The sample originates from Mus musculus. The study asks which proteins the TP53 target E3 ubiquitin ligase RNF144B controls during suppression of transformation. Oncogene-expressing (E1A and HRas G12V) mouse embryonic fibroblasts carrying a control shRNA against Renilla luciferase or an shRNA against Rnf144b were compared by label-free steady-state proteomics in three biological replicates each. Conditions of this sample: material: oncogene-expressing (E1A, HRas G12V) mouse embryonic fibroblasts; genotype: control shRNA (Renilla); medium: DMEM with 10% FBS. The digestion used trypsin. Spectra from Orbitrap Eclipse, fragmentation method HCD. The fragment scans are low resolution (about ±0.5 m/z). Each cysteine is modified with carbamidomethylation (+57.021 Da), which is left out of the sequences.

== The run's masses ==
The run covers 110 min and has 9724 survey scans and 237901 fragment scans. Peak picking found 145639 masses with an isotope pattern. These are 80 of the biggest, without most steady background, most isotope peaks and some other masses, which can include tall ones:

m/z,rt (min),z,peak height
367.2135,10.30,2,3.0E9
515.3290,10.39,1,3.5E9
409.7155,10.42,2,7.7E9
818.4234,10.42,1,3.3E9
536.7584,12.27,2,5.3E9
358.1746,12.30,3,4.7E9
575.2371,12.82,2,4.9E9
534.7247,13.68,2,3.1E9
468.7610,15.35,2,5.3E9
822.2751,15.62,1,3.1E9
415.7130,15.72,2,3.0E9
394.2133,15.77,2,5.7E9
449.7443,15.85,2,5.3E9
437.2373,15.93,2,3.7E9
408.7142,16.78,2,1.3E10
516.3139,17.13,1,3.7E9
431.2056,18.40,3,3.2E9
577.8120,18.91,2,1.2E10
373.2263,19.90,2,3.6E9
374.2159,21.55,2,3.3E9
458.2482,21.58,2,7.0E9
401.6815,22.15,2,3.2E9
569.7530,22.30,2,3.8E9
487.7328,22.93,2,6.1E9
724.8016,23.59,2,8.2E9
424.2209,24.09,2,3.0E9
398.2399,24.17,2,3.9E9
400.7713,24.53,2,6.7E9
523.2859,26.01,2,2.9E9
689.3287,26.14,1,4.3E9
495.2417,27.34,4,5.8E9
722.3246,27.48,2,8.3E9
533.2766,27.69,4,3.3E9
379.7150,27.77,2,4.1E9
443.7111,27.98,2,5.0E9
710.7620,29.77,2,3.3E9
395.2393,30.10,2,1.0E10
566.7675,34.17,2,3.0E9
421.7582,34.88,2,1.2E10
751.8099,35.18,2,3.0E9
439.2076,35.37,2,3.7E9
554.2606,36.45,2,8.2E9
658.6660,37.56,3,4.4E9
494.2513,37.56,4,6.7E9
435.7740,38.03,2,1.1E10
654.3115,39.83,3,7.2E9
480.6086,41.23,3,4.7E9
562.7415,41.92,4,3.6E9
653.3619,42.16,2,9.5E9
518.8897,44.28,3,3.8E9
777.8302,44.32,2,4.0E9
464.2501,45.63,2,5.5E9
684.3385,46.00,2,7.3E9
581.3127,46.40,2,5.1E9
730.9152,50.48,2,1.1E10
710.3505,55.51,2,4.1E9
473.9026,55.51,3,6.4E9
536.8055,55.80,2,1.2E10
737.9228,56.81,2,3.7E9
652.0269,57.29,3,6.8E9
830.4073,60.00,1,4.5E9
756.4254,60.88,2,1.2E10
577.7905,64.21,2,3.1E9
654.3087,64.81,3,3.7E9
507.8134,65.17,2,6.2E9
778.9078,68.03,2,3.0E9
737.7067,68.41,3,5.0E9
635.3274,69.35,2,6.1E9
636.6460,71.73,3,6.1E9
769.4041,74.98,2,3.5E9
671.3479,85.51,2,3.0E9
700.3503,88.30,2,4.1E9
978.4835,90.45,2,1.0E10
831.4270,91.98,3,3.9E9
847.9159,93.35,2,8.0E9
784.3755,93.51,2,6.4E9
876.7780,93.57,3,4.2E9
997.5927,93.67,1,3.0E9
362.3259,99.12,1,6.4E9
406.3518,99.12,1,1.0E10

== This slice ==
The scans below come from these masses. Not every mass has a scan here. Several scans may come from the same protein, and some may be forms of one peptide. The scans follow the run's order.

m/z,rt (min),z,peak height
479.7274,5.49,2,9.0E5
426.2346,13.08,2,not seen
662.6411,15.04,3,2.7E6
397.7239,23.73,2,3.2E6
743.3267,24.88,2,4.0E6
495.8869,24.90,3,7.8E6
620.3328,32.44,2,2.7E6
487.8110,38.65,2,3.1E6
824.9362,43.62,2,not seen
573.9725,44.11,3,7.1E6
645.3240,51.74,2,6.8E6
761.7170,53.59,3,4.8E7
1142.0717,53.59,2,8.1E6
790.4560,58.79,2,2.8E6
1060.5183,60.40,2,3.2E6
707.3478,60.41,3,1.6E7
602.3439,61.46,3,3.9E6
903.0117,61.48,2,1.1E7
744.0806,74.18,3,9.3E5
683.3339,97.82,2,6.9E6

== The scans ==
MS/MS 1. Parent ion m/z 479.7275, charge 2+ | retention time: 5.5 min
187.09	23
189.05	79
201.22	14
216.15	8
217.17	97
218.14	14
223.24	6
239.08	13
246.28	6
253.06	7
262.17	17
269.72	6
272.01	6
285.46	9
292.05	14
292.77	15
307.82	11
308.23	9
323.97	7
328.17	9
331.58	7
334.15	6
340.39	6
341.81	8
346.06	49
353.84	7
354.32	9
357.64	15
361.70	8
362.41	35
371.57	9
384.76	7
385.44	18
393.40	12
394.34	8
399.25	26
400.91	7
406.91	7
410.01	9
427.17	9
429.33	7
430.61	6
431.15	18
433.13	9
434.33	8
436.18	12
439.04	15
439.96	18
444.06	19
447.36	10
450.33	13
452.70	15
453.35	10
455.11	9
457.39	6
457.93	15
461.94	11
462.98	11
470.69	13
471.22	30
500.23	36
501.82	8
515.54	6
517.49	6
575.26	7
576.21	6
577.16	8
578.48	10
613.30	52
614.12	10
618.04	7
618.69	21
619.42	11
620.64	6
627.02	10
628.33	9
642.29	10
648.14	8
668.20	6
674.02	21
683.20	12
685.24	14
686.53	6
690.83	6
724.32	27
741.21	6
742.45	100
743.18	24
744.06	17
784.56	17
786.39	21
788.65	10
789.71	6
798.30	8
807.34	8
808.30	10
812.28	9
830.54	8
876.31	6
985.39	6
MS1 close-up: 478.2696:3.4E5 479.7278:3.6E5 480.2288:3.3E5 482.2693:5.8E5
Matches:
1. SEEITHDK (99%)
Source protein: E3 ubiquitin-protein ligase UBR1 (Ubr1, O70481)
Assigned peaks: {"189.05": "a2", "217.17": "b2", "262.17": "y2", "328.17": "b3-H2O", "346.06": "b3", "399.25": "y3", "470.69": "precursor-H2O++", "500.23": "y4", "613.30": "y5", "614.12": "y5 isotope", "742.45": "y6", "812.28": "b7"}

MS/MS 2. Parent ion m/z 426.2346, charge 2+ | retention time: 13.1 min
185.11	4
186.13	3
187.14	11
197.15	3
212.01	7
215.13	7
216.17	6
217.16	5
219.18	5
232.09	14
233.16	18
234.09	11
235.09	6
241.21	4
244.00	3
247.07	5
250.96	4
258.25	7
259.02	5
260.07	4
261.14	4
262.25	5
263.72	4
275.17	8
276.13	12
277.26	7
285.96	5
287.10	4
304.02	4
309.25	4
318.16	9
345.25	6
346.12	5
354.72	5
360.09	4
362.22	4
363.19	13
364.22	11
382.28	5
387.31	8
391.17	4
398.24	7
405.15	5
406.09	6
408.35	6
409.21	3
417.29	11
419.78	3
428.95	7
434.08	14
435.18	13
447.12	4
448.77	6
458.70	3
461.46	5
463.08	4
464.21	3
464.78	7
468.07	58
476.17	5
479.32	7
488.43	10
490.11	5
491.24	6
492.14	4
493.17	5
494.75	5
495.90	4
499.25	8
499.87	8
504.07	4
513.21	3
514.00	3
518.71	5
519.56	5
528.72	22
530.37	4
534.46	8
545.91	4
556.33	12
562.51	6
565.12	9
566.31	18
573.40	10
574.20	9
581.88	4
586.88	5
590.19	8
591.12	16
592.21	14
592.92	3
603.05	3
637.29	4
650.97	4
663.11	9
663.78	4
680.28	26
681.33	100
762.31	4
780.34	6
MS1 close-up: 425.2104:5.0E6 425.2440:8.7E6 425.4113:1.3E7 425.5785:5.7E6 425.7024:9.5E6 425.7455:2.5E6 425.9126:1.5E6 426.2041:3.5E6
Matches: unidentified

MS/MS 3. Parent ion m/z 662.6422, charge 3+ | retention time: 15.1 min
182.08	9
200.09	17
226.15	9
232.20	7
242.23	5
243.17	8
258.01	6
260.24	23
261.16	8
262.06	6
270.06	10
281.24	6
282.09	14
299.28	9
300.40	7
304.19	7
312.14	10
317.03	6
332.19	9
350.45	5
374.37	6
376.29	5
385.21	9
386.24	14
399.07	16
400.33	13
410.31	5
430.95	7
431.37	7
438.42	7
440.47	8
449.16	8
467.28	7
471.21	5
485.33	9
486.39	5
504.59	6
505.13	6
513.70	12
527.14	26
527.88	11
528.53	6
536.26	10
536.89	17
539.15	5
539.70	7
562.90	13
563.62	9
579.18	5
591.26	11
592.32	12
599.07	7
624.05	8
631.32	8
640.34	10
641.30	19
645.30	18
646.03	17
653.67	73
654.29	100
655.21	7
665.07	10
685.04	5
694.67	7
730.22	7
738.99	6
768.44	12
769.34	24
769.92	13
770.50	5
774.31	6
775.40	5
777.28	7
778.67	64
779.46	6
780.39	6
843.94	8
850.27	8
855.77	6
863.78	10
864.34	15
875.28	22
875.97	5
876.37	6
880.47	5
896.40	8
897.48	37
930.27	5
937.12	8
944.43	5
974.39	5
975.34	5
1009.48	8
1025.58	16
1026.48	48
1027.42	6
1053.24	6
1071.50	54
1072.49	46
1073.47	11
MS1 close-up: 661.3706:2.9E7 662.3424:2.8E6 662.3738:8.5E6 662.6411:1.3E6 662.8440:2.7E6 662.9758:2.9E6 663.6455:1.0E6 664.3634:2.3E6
Matches:
1. VCGNPATSQPVTSSNHSSR (99%)
Source protein: E3 ubiquitin-protein ligase NEDD4 (Nedd4, P46935)
Assigned peaks: {"260.24": "b2", "317.03": "b3", "332.19": "y3-NH3", "536.26": "y10++", "641.30": "b13-H2O++", "769.34": "b8-H2O or y15-H2O++", "774.31": "y7", "778.67": "y15++", "864.34": "y17++", "875.28": "y8", "897.48": "b18-H2O++ or b9-H2O", "974.39": "y9", "1071.50": "y10", "1072.49": "y10 isotope"}

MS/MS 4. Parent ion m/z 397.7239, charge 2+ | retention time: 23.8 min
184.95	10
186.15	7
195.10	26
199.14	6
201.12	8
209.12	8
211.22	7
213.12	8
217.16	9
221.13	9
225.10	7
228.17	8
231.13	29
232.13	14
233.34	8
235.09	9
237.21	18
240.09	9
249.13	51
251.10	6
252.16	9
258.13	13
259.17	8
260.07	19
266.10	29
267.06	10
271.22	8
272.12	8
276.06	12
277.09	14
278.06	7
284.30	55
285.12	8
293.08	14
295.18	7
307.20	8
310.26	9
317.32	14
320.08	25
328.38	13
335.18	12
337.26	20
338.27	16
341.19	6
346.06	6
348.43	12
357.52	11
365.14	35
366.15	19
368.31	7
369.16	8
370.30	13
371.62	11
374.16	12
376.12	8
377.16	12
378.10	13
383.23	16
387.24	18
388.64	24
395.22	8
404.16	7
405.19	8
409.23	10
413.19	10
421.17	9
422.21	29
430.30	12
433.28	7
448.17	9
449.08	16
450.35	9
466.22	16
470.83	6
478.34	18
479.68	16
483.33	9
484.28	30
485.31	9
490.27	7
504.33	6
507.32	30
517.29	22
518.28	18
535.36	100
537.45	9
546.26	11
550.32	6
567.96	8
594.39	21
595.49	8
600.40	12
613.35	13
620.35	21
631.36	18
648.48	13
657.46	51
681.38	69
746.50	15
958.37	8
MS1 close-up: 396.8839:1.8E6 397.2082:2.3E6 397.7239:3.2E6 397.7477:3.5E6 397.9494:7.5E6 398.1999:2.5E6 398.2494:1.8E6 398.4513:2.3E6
Matches:
1. ISGYNIK (98%)
Source protein: E3 ubiquitin-protein ligase UBR1 (Ubr1, O70481)
Assigned peaks: {"201.12": "b2", "240.09": "b3-H2O", "258.13": "b3", "260.07": "y2", "341.19": "y6++", "374.16": "y3", "421.17": "b4", "517.29": "b5-H2O", "535.36": "b5", "537.45": "y4", "594.39": "y5", "595.49": "y5 isotope", "631.36": "b6-NH3", "648.48": "b6", "681.38": "y6"}

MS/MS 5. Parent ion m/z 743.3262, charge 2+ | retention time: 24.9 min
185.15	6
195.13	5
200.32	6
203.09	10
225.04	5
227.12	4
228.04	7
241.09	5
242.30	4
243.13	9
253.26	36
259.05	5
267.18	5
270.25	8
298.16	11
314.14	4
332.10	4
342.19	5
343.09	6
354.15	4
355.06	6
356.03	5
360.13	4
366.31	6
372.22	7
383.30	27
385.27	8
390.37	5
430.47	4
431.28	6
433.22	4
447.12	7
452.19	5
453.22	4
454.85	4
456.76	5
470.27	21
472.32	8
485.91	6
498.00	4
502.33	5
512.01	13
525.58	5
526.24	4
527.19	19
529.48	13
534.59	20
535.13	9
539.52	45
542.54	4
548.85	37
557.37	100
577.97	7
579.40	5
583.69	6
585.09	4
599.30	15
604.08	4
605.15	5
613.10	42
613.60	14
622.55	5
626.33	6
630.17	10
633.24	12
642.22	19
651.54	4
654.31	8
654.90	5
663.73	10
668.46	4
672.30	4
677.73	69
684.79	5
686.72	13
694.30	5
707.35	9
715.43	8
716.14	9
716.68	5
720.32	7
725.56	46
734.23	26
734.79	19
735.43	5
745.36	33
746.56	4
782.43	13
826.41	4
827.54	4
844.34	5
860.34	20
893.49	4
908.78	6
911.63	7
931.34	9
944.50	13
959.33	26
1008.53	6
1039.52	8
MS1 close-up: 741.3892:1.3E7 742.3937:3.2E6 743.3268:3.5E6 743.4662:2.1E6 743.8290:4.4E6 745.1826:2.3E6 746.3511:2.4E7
Matches:
1. SDEDQERVHEEL (99%)
Source protein: Peptidyl-prolyl cis-trans isomerase FKBP10 (Fkbp10, Q61576)
Assigned peaks: {"185.15": "b2-H2O", "203.09": "b2", "243.13": "y2-H2O", "314.14": "b3-H2O", "332.10": "b3", "372.22": "y3-H2O", "447.12": "b4", "527.19": "y4", "548.85": "b9++", "613.10": "b10++", "626.33": "y5", "642.22": "y10++", "677.73": "b11++", "734.23": "precursor-H2O++", "782.43": "y6", "860.34": "b7", "893.49": "y7-H2O", "959.33": "b8", "1039.52": "y8"}

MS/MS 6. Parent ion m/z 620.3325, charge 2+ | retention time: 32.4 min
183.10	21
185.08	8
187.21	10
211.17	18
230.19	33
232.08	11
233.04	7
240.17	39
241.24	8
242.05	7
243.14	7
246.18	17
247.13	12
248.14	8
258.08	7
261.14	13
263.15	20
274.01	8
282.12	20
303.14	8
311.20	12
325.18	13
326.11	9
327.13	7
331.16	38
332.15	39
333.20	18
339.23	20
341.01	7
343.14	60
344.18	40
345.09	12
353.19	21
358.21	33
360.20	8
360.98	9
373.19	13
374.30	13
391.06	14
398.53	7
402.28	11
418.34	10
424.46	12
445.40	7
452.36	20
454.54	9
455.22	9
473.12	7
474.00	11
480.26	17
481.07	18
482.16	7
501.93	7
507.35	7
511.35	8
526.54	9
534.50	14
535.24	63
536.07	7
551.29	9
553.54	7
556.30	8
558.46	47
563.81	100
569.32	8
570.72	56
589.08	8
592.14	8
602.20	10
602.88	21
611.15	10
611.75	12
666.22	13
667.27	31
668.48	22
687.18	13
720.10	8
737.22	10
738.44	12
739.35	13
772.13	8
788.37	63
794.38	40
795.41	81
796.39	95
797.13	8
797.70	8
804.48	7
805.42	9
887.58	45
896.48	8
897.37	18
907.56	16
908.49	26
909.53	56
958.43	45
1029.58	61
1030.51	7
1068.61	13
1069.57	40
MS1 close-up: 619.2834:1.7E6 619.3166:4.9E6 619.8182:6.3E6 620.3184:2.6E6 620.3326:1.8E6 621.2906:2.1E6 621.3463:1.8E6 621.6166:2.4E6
Matches:
1. LPAAVTEPEANK (99%)
Source protein: Katanin p60 ATPase-containing subunit A1 (Katna1, Q9WV86)
Assigned peaks: {"183.10": "a2", "211.17": "b2", "243.14": "y2-H2O", "261.14": "y2", "282.12": "b3", "325.18": "a4", "332.15": "y3", "353.19": "b4", "452.36": "b5", "558.46": "y5", "563.81": "y11++", "788.37": "y7", "887.58": "y8", "908.49": "b9", "958.43": "y9", "1029.58": "y10", "1030.51": "y10 isotope"}

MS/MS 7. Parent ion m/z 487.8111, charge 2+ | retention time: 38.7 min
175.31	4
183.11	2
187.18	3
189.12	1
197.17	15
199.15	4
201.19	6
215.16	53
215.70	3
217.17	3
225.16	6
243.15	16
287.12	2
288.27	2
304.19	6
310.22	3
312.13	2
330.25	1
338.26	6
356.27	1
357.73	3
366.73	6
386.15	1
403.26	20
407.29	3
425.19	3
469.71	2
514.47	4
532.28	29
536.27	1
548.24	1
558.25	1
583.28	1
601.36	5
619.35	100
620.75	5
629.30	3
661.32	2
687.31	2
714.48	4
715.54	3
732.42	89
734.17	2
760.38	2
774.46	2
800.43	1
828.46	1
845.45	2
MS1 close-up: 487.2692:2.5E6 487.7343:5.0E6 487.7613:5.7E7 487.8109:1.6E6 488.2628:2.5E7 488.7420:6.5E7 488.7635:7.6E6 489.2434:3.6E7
Matches:
1. GKGLALFIR (98%)
Source protein: Dolichyl pyrophosphate Man9GlcNAc2 alpha-1,3-glucosyltransferase (Alg6, Q3TAE8)
Assigned peaks: {"215.16": "a3", "225.16": "b3-H2O", "243.15": "b3", "310.22": "y5++", "338.26": "b4-H2O", "366.73": "y6++", "601.36": "y5-H2O", "619.35": "y5", "714.48": "y6-H2O", "732.42": "y6"}

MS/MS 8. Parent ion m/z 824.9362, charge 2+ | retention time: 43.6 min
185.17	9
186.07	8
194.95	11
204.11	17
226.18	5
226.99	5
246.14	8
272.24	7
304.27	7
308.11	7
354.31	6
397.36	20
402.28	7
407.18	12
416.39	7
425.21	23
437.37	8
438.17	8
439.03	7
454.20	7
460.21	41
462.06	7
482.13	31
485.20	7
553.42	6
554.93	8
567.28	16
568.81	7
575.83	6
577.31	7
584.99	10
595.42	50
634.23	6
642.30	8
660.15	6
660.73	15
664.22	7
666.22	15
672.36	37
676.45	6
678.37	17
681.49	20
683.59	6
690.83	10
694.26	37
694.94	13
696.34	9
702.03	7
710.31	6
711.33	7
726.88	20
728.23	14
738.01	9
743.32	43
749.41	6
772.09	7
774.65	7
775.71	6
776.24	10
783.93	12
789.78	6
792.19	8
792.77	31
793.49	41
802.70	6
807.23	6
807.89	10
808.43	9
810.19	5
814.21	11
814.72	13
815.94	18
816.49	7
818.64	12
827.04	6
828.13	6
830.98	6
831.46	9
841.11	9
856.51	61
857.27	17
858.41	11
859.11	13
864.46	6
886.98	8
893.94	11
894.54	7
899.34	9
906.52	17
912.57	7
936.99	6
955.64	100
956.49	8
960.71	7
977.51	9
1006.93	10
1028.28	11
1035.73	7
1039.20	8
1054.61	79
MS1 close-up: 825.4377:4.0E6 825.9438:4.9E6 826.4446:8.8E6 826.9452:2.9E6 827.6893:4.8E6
Matches:
1. ASEHGLVVIAPDTSPR (99%)
Source protein: S-formylglutathione hydrolase (Esd, Q9R0P3)
Assigned peaks: {"272.24": "y2", "397.36": "b8++ or a4", "407.18": "b4-H2O", "425.21": "b4", "454.20": "a5", "460.21": "y4", "482.13": "b5", "567.28": "a6", "577.31": "b6-H2O", "595.42": "b6", "672.36": "y6", "676.45": "b7-H2O", "681.49": "y13++", "694.26": "b7", "743.32": "y7", "793.49": "b8", "815.94": "precursor-H2O++", "856.51": "y8", "906.52": "b9", "955.64": "y9", "956.49": "y9 isotope", "977.51": "b10", "1054.61": "y10"}

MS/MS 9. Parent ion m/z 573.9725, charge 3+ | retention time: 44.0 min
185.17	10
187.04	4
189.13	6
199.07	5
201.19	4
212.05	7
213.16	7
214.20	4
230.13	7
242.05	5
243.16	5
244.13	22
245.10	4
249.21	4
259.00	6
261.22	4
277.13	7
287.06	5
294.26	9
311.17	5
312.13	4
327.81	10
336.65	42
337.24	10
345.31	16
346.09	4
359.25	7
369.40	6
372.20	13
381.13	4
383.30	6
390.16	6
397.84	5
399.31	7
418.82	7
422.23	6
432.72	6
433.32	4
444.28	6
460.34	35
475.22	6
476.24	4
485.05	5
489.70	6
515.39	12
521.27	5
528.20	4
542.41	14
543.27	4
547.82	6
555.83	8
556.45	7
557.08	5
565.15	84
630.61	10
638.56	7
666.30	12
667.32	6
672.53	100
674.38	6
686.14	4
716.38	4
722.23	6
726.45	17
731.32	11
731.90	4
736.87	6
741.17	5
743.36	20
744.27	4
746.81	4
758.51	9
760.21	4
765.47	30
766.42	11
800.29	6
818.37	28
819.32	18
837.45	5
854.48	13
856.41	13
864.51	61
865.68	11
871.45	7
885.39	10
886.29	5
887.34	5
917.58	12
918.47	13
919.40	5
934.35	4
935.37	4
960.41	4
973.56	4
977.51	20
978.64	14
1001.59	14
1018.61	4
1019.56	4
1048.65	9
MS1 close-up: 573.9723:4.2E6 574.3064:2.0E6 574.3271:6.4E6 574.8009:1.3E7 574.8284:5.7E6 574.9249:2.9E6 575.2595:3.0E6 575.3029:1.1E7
Relative to scan 8, the neutral mass is about 71.04 Da heavier. The peaks in common include that scan's y4, y7 and y8. Moved by the same mass: that scan's b6 to 666.30 (b7 here), b7 to 765.47 (b8 here), b8 to 864.51 (b9 here), b9 to 977.51 (b10 here), b10 to 1048.65 (b11 here).
Matches:
1. AASEHGLVVIAPDTSPR (99%)
Source protein: S-formylglutathione hydrolase (Esd, Q9R0P3)
Assigned peaks: {"230.13": "b3", "336.65": "y6++", "372.20": "y7++", "460.34": "y4", "666.30": "b7", "667.32": "b7 isotope", "726.45": "y7-NH3", "743.36": "y7", "744.27": "y7 isotope", "765.47": "b8", "766.42": "b8 isotope", "856.41": "y8", "864.51": "b9", "865.68": "b9 isotope", "977.51": "b10", "978.64": "b10 isotope", "1048.65": "b11"}

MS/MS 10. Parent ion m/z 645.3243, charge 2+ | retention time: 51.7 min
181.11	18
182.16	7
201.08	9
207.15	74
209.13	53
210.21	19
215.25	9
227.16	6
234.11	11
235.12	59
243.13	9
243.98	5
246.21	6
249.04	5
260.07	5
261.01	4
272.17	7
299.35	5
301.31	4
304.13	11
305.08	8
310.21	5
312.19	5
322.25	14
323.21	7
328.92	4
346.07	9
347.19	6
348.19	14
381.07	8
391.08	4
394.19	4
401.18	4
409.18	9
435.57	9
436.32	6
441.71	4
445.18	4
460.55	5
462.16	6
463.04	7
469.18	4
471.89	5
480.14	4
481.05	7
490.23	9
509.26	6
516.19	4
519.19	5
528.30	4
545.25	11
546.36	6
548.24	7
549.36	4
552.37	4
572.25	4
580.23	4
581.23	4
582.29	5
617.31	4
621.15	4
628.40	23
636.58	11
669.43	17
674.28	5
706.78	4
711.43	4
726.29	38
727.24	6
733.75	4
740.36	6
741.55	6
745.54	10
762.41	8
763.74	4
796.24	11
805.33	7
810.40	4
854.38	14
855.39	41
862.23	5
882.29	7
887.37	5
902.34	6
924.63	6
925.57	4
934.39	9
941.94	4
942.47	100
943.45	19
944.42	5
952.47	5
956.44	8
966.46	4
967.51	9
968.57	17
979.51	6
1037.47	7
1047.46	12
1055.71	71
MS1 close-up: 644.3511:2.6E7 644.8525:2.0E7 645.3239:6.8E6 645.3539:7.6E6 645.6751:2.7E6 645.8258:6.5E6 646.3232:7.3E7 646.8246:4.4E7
Matches:
1. AYLSEGPYYVK (99%)
Source protein: 26S proteasome non-ATPase regulatory subunit 5 (Psmd5, Q8BJY1)
Assigned peaks: {"207.15": "a2", "235.12": "b2", "246.21": "y2", "348.19": "b3", "409.18": "y3", "572.25": "y4", "621.15": "b6", "636.58": "precursor-H2O++", "669.43": "y5", "726.29": "y6", "727.24": "y6 isotope", "855.39": "y7", "942.47": "y8", "943.45": "y8 isotope", "1037.47": "y9-H2O", "1055.71": "y9"}

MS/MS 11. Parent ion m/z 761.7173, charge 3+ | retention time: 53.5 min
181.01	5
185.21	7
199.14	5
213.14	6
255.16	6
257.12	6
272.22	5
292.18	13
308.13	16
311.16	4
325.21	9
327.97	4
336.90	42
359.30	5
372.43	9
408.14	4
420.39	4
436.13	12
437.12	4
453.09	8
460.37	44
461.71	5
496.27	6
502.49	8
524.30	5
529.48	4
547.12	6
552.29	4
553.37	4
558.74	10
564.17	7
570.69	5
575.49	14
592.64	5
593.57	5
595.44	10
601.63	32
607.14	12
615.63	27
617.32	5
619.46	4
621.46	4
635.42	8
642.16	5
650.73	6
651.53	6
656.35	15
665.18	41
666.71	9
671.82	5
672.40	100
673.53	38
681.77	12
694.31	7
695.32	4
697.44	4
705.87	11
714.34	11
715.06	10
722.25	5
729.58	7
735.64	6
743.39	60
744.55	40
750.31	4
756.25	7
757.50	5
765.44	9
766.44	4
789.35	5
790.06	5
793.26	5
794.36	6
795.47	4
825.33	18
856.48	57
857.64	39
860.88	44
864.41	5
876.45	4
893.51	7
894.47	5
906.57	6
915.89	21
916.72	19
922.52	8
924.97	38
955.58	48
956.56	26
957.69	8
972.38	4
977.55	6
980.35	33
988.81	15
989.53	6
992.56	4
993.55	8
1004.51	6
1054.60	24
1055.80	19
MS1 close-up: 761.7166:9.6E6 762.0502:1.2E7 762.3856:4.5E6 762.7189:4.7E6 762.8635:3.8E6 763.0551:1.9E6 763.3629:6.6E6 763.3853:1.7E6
Compared with scan 9, the neutral mass is about 563.23 Da heavier. Shared peaks include that scan's y4, y6++, y7, y7++ and y8.
Matches:
1. SGYQQAASEHGLVVIAPDTSPR (99%)
Source protein: S-formylglutathione hydrolase (Esd, Q9R0P3)
Assigned peaks: {"255.16": "y2-NH3", "272.22": "y2", "308.13": "b3", "336.90": "y6++", "359.30": "y3", "372.43": "y7++", "436.13": "b4", "437.12": "b4 isotope", "460.37": "y4", "558.74": "b11++", "575.49": "y11-H2O++ or y5", "615.63": "b12++", "617.32": "b6-H2O", "635.42": "b6", "665.18": "b13++", "672.40": "y6", "673.53": "y6 isotope", "681.77": "y13++", "714.34": "b14++", "743.39": "y7", "825.33": "y16++", "856.48": "y8", "857.64": "y8 isotope", "860.88": "y17++", "922.52": "b9", "924.97": "y18++", "955.58": "y9", "956.56": "y9 isotope", "988.81": "y19++", "1054.60": "y10", "1055.80": "y10 isotope"}

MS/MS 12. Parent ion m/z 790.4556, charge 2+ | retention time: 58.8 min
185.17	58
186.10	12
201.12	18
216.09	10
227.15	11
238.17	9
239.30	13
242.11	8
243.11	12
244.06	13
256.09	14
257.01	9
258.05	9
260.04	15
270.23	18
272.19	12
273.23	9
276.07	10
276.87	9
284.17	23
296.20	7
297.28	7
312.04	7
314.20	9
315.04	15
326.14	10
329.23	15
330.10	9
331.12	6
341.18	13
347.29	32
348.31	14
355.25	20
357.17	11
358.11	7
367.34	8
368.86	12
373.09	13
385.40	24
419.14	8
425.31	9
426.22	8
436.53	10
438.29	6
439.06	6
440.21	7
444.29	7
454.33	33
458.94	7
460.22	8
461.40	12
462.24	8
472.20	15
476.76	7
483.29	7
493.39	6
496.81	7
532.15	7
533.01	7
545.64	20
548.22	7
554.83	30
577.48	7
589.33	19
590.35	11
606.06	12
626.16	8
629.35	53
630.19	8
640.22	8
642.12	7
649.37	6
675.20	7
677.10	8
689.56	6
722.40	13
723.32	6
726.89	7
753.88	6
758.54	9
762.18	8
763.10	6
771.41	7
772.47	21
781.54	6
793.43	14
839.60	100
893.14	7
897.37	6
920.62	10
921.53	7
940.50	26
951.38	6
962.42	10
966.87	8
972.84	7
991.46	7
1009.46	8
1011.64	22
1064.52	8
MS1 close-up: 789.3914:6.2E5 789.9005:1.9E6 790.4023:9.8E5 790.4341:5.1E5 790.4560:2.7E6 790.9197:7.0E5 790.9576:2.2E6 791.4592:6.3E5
Matches:
1. ALVTSPATPLPAGSGIK (98%)
Source protein: Craniofacial development protein 1 (Cfdp1, O88271)
Assigned peaks: {"185.17": "b2", "242.11": "y2-H2O", "243.11": "y2-NH3", "256.09": "a3", "260.04": "y2", "284.17": "b3", "357.17": "a4", "367.34": "b4-H2O", "385.40": "b4", "454.33": "b5-H2O", "461.40": "y5", "472.20": "b5", "532.15": "y6", "554.83": "y12++", "629.35": "y7", "630.19": "y7 isotope", "640.22": "b7", "781.54": "precursor-H2O++", "839.60": "y9", "940.50": "y10", "1011.64": "y11"}

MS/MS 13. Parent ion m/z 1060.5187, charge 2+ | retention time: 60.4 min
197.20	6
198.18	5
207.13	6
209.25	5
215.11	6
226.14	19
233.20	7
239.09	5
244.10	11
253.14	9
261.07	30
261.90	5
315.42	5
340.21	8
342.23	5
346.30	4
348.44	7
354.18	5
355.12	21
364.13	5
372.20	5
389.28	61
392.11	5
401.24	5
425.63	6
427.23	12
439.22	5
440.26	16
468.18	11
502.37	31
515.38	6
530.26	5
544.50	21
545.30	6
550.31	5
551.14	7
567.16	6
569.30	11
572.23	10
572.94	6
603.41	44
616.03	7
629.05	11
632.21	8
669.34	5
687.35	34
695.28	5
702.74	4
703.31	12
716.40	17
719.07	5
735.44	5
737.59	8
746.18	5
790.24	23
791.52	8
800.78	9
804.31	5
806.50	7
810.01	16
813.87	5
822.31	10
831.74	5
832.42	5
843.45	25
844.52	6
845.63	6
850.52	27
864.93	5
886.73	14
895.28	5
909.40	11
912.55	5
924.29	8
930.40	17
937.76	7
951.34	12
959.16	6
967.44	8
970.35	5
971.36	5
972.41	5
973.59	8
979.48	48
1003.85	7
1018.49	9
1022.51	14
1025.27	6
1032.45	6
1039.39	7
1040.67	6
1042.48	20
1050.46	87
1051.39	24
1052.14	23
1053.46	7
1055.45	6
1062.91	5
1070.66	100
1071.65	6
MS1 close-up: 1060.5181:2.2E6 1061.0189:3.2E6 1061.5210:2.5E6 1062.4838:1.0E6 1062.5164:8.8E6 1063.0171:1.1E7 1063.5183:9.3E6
Matches:
1. LFSSHDYEAPQEITLGANK (99%)
Source protein: Peptidyl-prolyl cis-trans isomerase FKBP10 (Fkbp10, Q61576)
Assigned peaks: {"233.20": "a2", "261.07": "y2 or b2", "372.20": "y4-NH3", "389.28": "y4", "502.37": "y5", "572.23": "b5", "603.41": "y6", "669.34": "b6-H2O", "687.35": "b6", "716.40": "y7", "810.01": "b14++", "832.42": "b7-H2O", "843.45": "y15++", "845.63": "y8", "850.52": "b7", "930.40": "y17++ or b17++", "973.59": "y9", "979.48": "b8", "1022.51": "a9", "1032.45": "b9-H2O", "1050.46": "b9", "1051.39": "b9 isotope", "1070.66": "y10", "1071.65": "y10 isotope"}

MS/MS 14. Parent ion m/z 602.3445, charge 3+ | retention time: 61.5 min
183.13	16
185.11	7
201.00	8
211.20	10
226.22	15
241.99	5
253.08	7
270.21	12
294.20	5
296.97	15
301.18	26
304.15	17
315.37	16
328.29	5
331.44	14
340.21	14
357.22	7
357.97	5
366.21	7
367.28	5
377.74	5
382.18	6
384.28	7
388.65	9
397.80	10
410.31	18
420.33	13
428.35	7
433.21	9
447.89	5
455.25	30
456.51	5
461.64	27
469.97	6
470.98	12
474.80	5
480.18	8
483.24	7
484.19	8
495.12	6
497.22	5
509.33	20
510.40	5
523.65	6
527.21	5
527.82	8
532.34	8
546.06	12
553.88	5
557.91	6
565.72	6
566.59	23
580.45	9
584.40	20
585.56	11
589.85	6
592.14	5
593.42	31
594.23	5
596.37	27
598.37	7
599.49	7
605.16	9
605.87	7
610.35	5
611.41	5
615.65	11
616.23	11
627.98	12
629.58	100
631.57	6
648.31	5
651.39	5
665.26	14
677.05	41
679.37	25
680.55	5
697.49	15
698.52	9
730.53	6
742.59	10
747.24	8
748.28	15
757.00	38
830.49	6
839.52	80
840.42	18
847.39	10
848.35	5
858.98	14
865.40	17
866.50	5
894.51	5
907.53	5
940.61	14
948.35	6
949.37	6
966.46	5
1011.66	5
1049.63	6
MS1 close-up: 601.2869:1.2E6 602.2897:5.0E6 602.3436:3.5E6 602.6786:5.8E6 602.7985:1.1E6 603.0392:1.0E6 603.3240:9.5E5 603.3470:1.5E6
Relative to scan 12, this peptide measures about 225.12 Da heavier. Shared peaks include that scan's y6, y7, y9, y10 and y11. Moved by the same mass: scan 12's b2 to 410.31 (b4 here), b3 to 509.33 (b5 here), b4 to 610.35 (b6 here), b5 to 697.49 (b7 here), b7 to 865.40 (b9 here).
Matches:
1. PQALVTSPATPLPAGSGIK (99%)
Source protein: Craniofacial development protein 1 (Cfdp1, O88271)
Assigned peaks: {"226.22": "b2", "315.37": "y7++", "410.31": "b4", "420.33": "y9++", "433.21": "b9++", "470.98": "y10++", "509.33": "b5", "510.40": "b5 isotope", "532.34": "y6", "546.06": "y12-H2O++", "593.42": "b6-NH3", "594.23": "b6-NH3 isotope", "596.37": "precursor-H2O+++", "598.37": "y13++", "610.35": "b6", "611.41": "y7-H2O", "629.58": "y7", "679.37": "b7-H2O", "680.55": "b7-H2O isotope", "697.49": "b7", "742.59": "y8", "839.52": "y9", "840.42": "y9 isotope", "865.40": "b9", "866.50": "b9 isotope", "940.61": "y10", "1011.66": "y11"}

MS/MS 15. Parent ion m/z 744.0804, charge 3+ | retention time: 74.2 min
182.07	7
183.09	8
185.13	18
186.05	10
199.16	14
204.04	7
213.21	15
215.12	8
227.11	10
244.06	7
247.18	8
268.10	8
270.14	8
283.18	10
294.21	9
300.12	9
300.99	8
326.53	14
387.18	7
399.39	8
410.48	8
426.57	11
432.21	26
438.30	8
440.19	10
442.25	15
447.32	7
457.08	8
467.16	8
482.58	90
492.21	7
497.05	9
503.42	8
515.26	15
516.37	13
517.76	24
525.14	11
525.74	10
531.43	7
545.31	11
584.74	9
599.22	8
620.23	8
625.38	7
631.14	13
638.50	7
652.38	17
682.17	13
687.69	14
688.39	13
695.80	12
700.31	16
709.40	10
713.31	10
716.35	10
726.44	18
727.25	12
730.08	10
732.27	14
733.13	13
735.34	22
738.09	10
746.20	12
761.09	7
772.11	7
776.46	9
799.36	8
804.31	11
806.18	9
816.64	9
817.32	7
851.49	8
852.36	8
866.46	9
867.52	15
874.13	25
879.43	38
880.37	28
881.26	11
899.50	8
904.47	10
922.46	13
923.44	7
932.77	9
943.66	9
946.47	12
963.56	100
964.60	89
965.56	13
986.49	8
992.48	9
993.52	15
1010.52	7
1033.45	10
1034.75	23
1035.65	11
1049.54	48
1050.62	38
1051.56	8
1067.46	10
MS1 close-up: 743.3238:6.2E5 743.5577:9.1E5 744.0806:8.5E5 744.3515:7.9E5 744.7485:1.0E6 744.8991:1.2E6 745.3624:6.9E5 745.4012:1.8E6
Matches:
1. RFLNSGGFIGFAPTIHQIVR (99%)
Source protein: Multifunctional procollagen lysine hydroxylase and glycosyltransferase LH3 (Plod3, Q9R0E1)
Assigned peaks: {"387.18": "y3", "440.19": "b8++", "482.58": "y8++", "515.26": "y4", "531.43": "b4", "625.38": "b12-H2O++", "652.38": "y5", "732.27": "b7", "866.46": "y7", "879.43": "b8", "922.46": "b17++", "963.56": "y8", "992.48": "b9", "1049.54": "b10", "1050.62": "b10 isotope"}

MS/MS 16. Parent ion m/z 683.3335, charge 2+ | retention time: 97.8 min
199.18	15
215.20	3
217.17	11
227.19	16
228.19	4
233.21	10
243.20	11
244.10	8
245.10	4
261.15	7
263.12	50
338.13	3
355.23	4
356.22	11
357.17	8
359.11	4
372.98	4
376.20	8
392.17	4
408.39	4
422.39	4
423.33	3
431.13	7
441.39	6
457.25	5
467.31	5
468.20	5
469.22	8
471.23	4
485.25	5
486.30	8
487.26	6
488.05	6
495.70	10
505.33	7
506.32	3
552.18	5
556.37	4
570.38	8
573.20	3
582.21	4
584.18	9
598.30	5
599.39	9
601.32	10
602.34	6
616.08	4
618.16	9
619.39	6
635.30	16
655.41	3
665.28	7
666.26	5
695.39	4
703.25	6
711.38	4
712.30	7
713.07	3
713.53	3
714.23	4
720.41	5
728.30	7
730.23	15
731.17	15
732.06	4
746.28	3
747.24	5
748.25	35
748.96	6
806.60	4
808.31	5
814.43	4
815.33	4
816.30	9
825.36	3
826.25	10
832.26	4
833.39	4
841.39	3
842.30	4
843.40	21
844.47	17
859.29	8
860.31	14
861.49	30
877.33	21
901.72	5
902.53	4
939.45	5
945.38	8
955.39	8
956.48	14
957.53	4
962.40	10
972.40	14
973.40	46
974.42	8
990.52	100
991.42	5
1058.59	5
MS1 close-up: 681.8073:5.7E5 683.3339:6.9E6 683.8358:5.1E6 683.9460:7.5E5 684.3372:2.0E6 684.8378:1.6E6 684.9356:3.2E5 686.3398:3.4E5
Matches:
1. IFDENELELLM (85%)
2. IFEDNELELLM (10%)
These differ by one swap of neighbours.
Source protein: E3 ubiquitin-protein ligase NEDD4 (Nedd4, P46935) (or a close relative)
Assigned peaks (top candidate): {"233.21": "a2", "243.20": "b2-H2O", "261.15": "b2", "263.12": "y2", "601.32": "b5-H2O", "748.25": "b6", "843.40": "b7-H2O", "861.49": "y7", "972.40": "b8-H2O", "973.40": "b8-NH3 or y8-NH3", "990.52": "y8", "991.42": "y8 isotope"}

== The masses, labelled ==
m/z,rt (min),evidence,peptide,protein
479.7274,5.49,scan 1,SEEITHDK,Ubr1
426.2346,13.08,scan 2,unknown,-
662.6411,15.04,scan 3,VCGNPATSQPVTSSNHSSR,Nedd4
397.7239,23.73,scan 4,ISGYNIK,Ubr1
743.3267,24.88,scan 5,SDEDQERVHEEL,Fkbp10
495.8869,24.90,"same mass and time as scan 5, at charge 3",SDEDQERVHEEL,Fkbp10
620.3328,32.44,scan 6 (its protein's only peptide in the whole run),LPAAVTEPEANK,Katna1 (rests on one peptide)
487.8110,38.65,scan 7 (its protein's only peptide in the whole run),GKGLALFIR,Alg6 (rests on one peptide)
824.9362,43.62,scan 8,ASEHGLVVIAPDTSPR,Esd
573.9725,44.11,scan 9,AASEHGLVVIAPDTSPR,Esd
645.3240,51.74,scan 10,AYLSEGPYYVK,Psmd5
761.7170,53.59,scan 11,SGYQQAASEHGLVVIAPDTSPR,Esd
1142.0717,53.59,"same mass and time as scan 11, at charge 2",SGYQQAASEHGLVVIAPDTSPR,Esd
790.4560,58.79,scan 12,ALVTSPATPLPAGSGIK,Cfdp1
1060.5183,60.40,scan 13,LFSSHDYEAPQEITLGANK,Fkbp10
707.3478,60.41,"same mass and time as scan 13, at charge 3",LFSSHDYEAPQEITLGANK,Fkbp10
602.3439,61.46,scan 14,PQALVTSPATPLPAGSGIK,Cfdp1
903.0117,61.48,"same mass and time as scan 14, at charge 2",PQALVTSPATPLPAGSGIK,Cfdp1
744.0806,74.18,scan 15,RFLNSGGFIGFAPTIHQIVR,Plod3
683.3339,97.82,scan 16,IFDENELELLM,Nedd4 (or a close relative)

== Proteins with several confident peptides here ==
- Scans 1 and 4: 2 peptides of E3 ubiquitin-protein ligase UBR1 (Ubr1, O70481). These scans cover residues 1010-1017 and 1246-1252 of its 1757 residues.
- Scans 3 and 16: 2 peptides of E3 ubiquitin-protein ligase NEDD4 (Nedd4, P46935). These scans cover residues 364-382 and 754-764 of its 887 residues. 1 of the peptides could also come from a close relative.
- Scans 5 and 13: 2 peptides of Peptidyl-prolyl cis-trans isomerase FKBP10 (Fkbp10, Q61576). These scans cover residues 415-433 and 570-581 of its 581 residues.
- Scans 8, 9 and 11: 3 peptides of S-formylglutathione hydrolase (Esd, Q9R0P3). These scans cover residues 65-86 of its 282 residues.
- Scans 12 and 14: 2 peptides of Craniofacial development protein 1 (Cfdp1, O88271). These scans cover residues 197-215 of its 295 residues.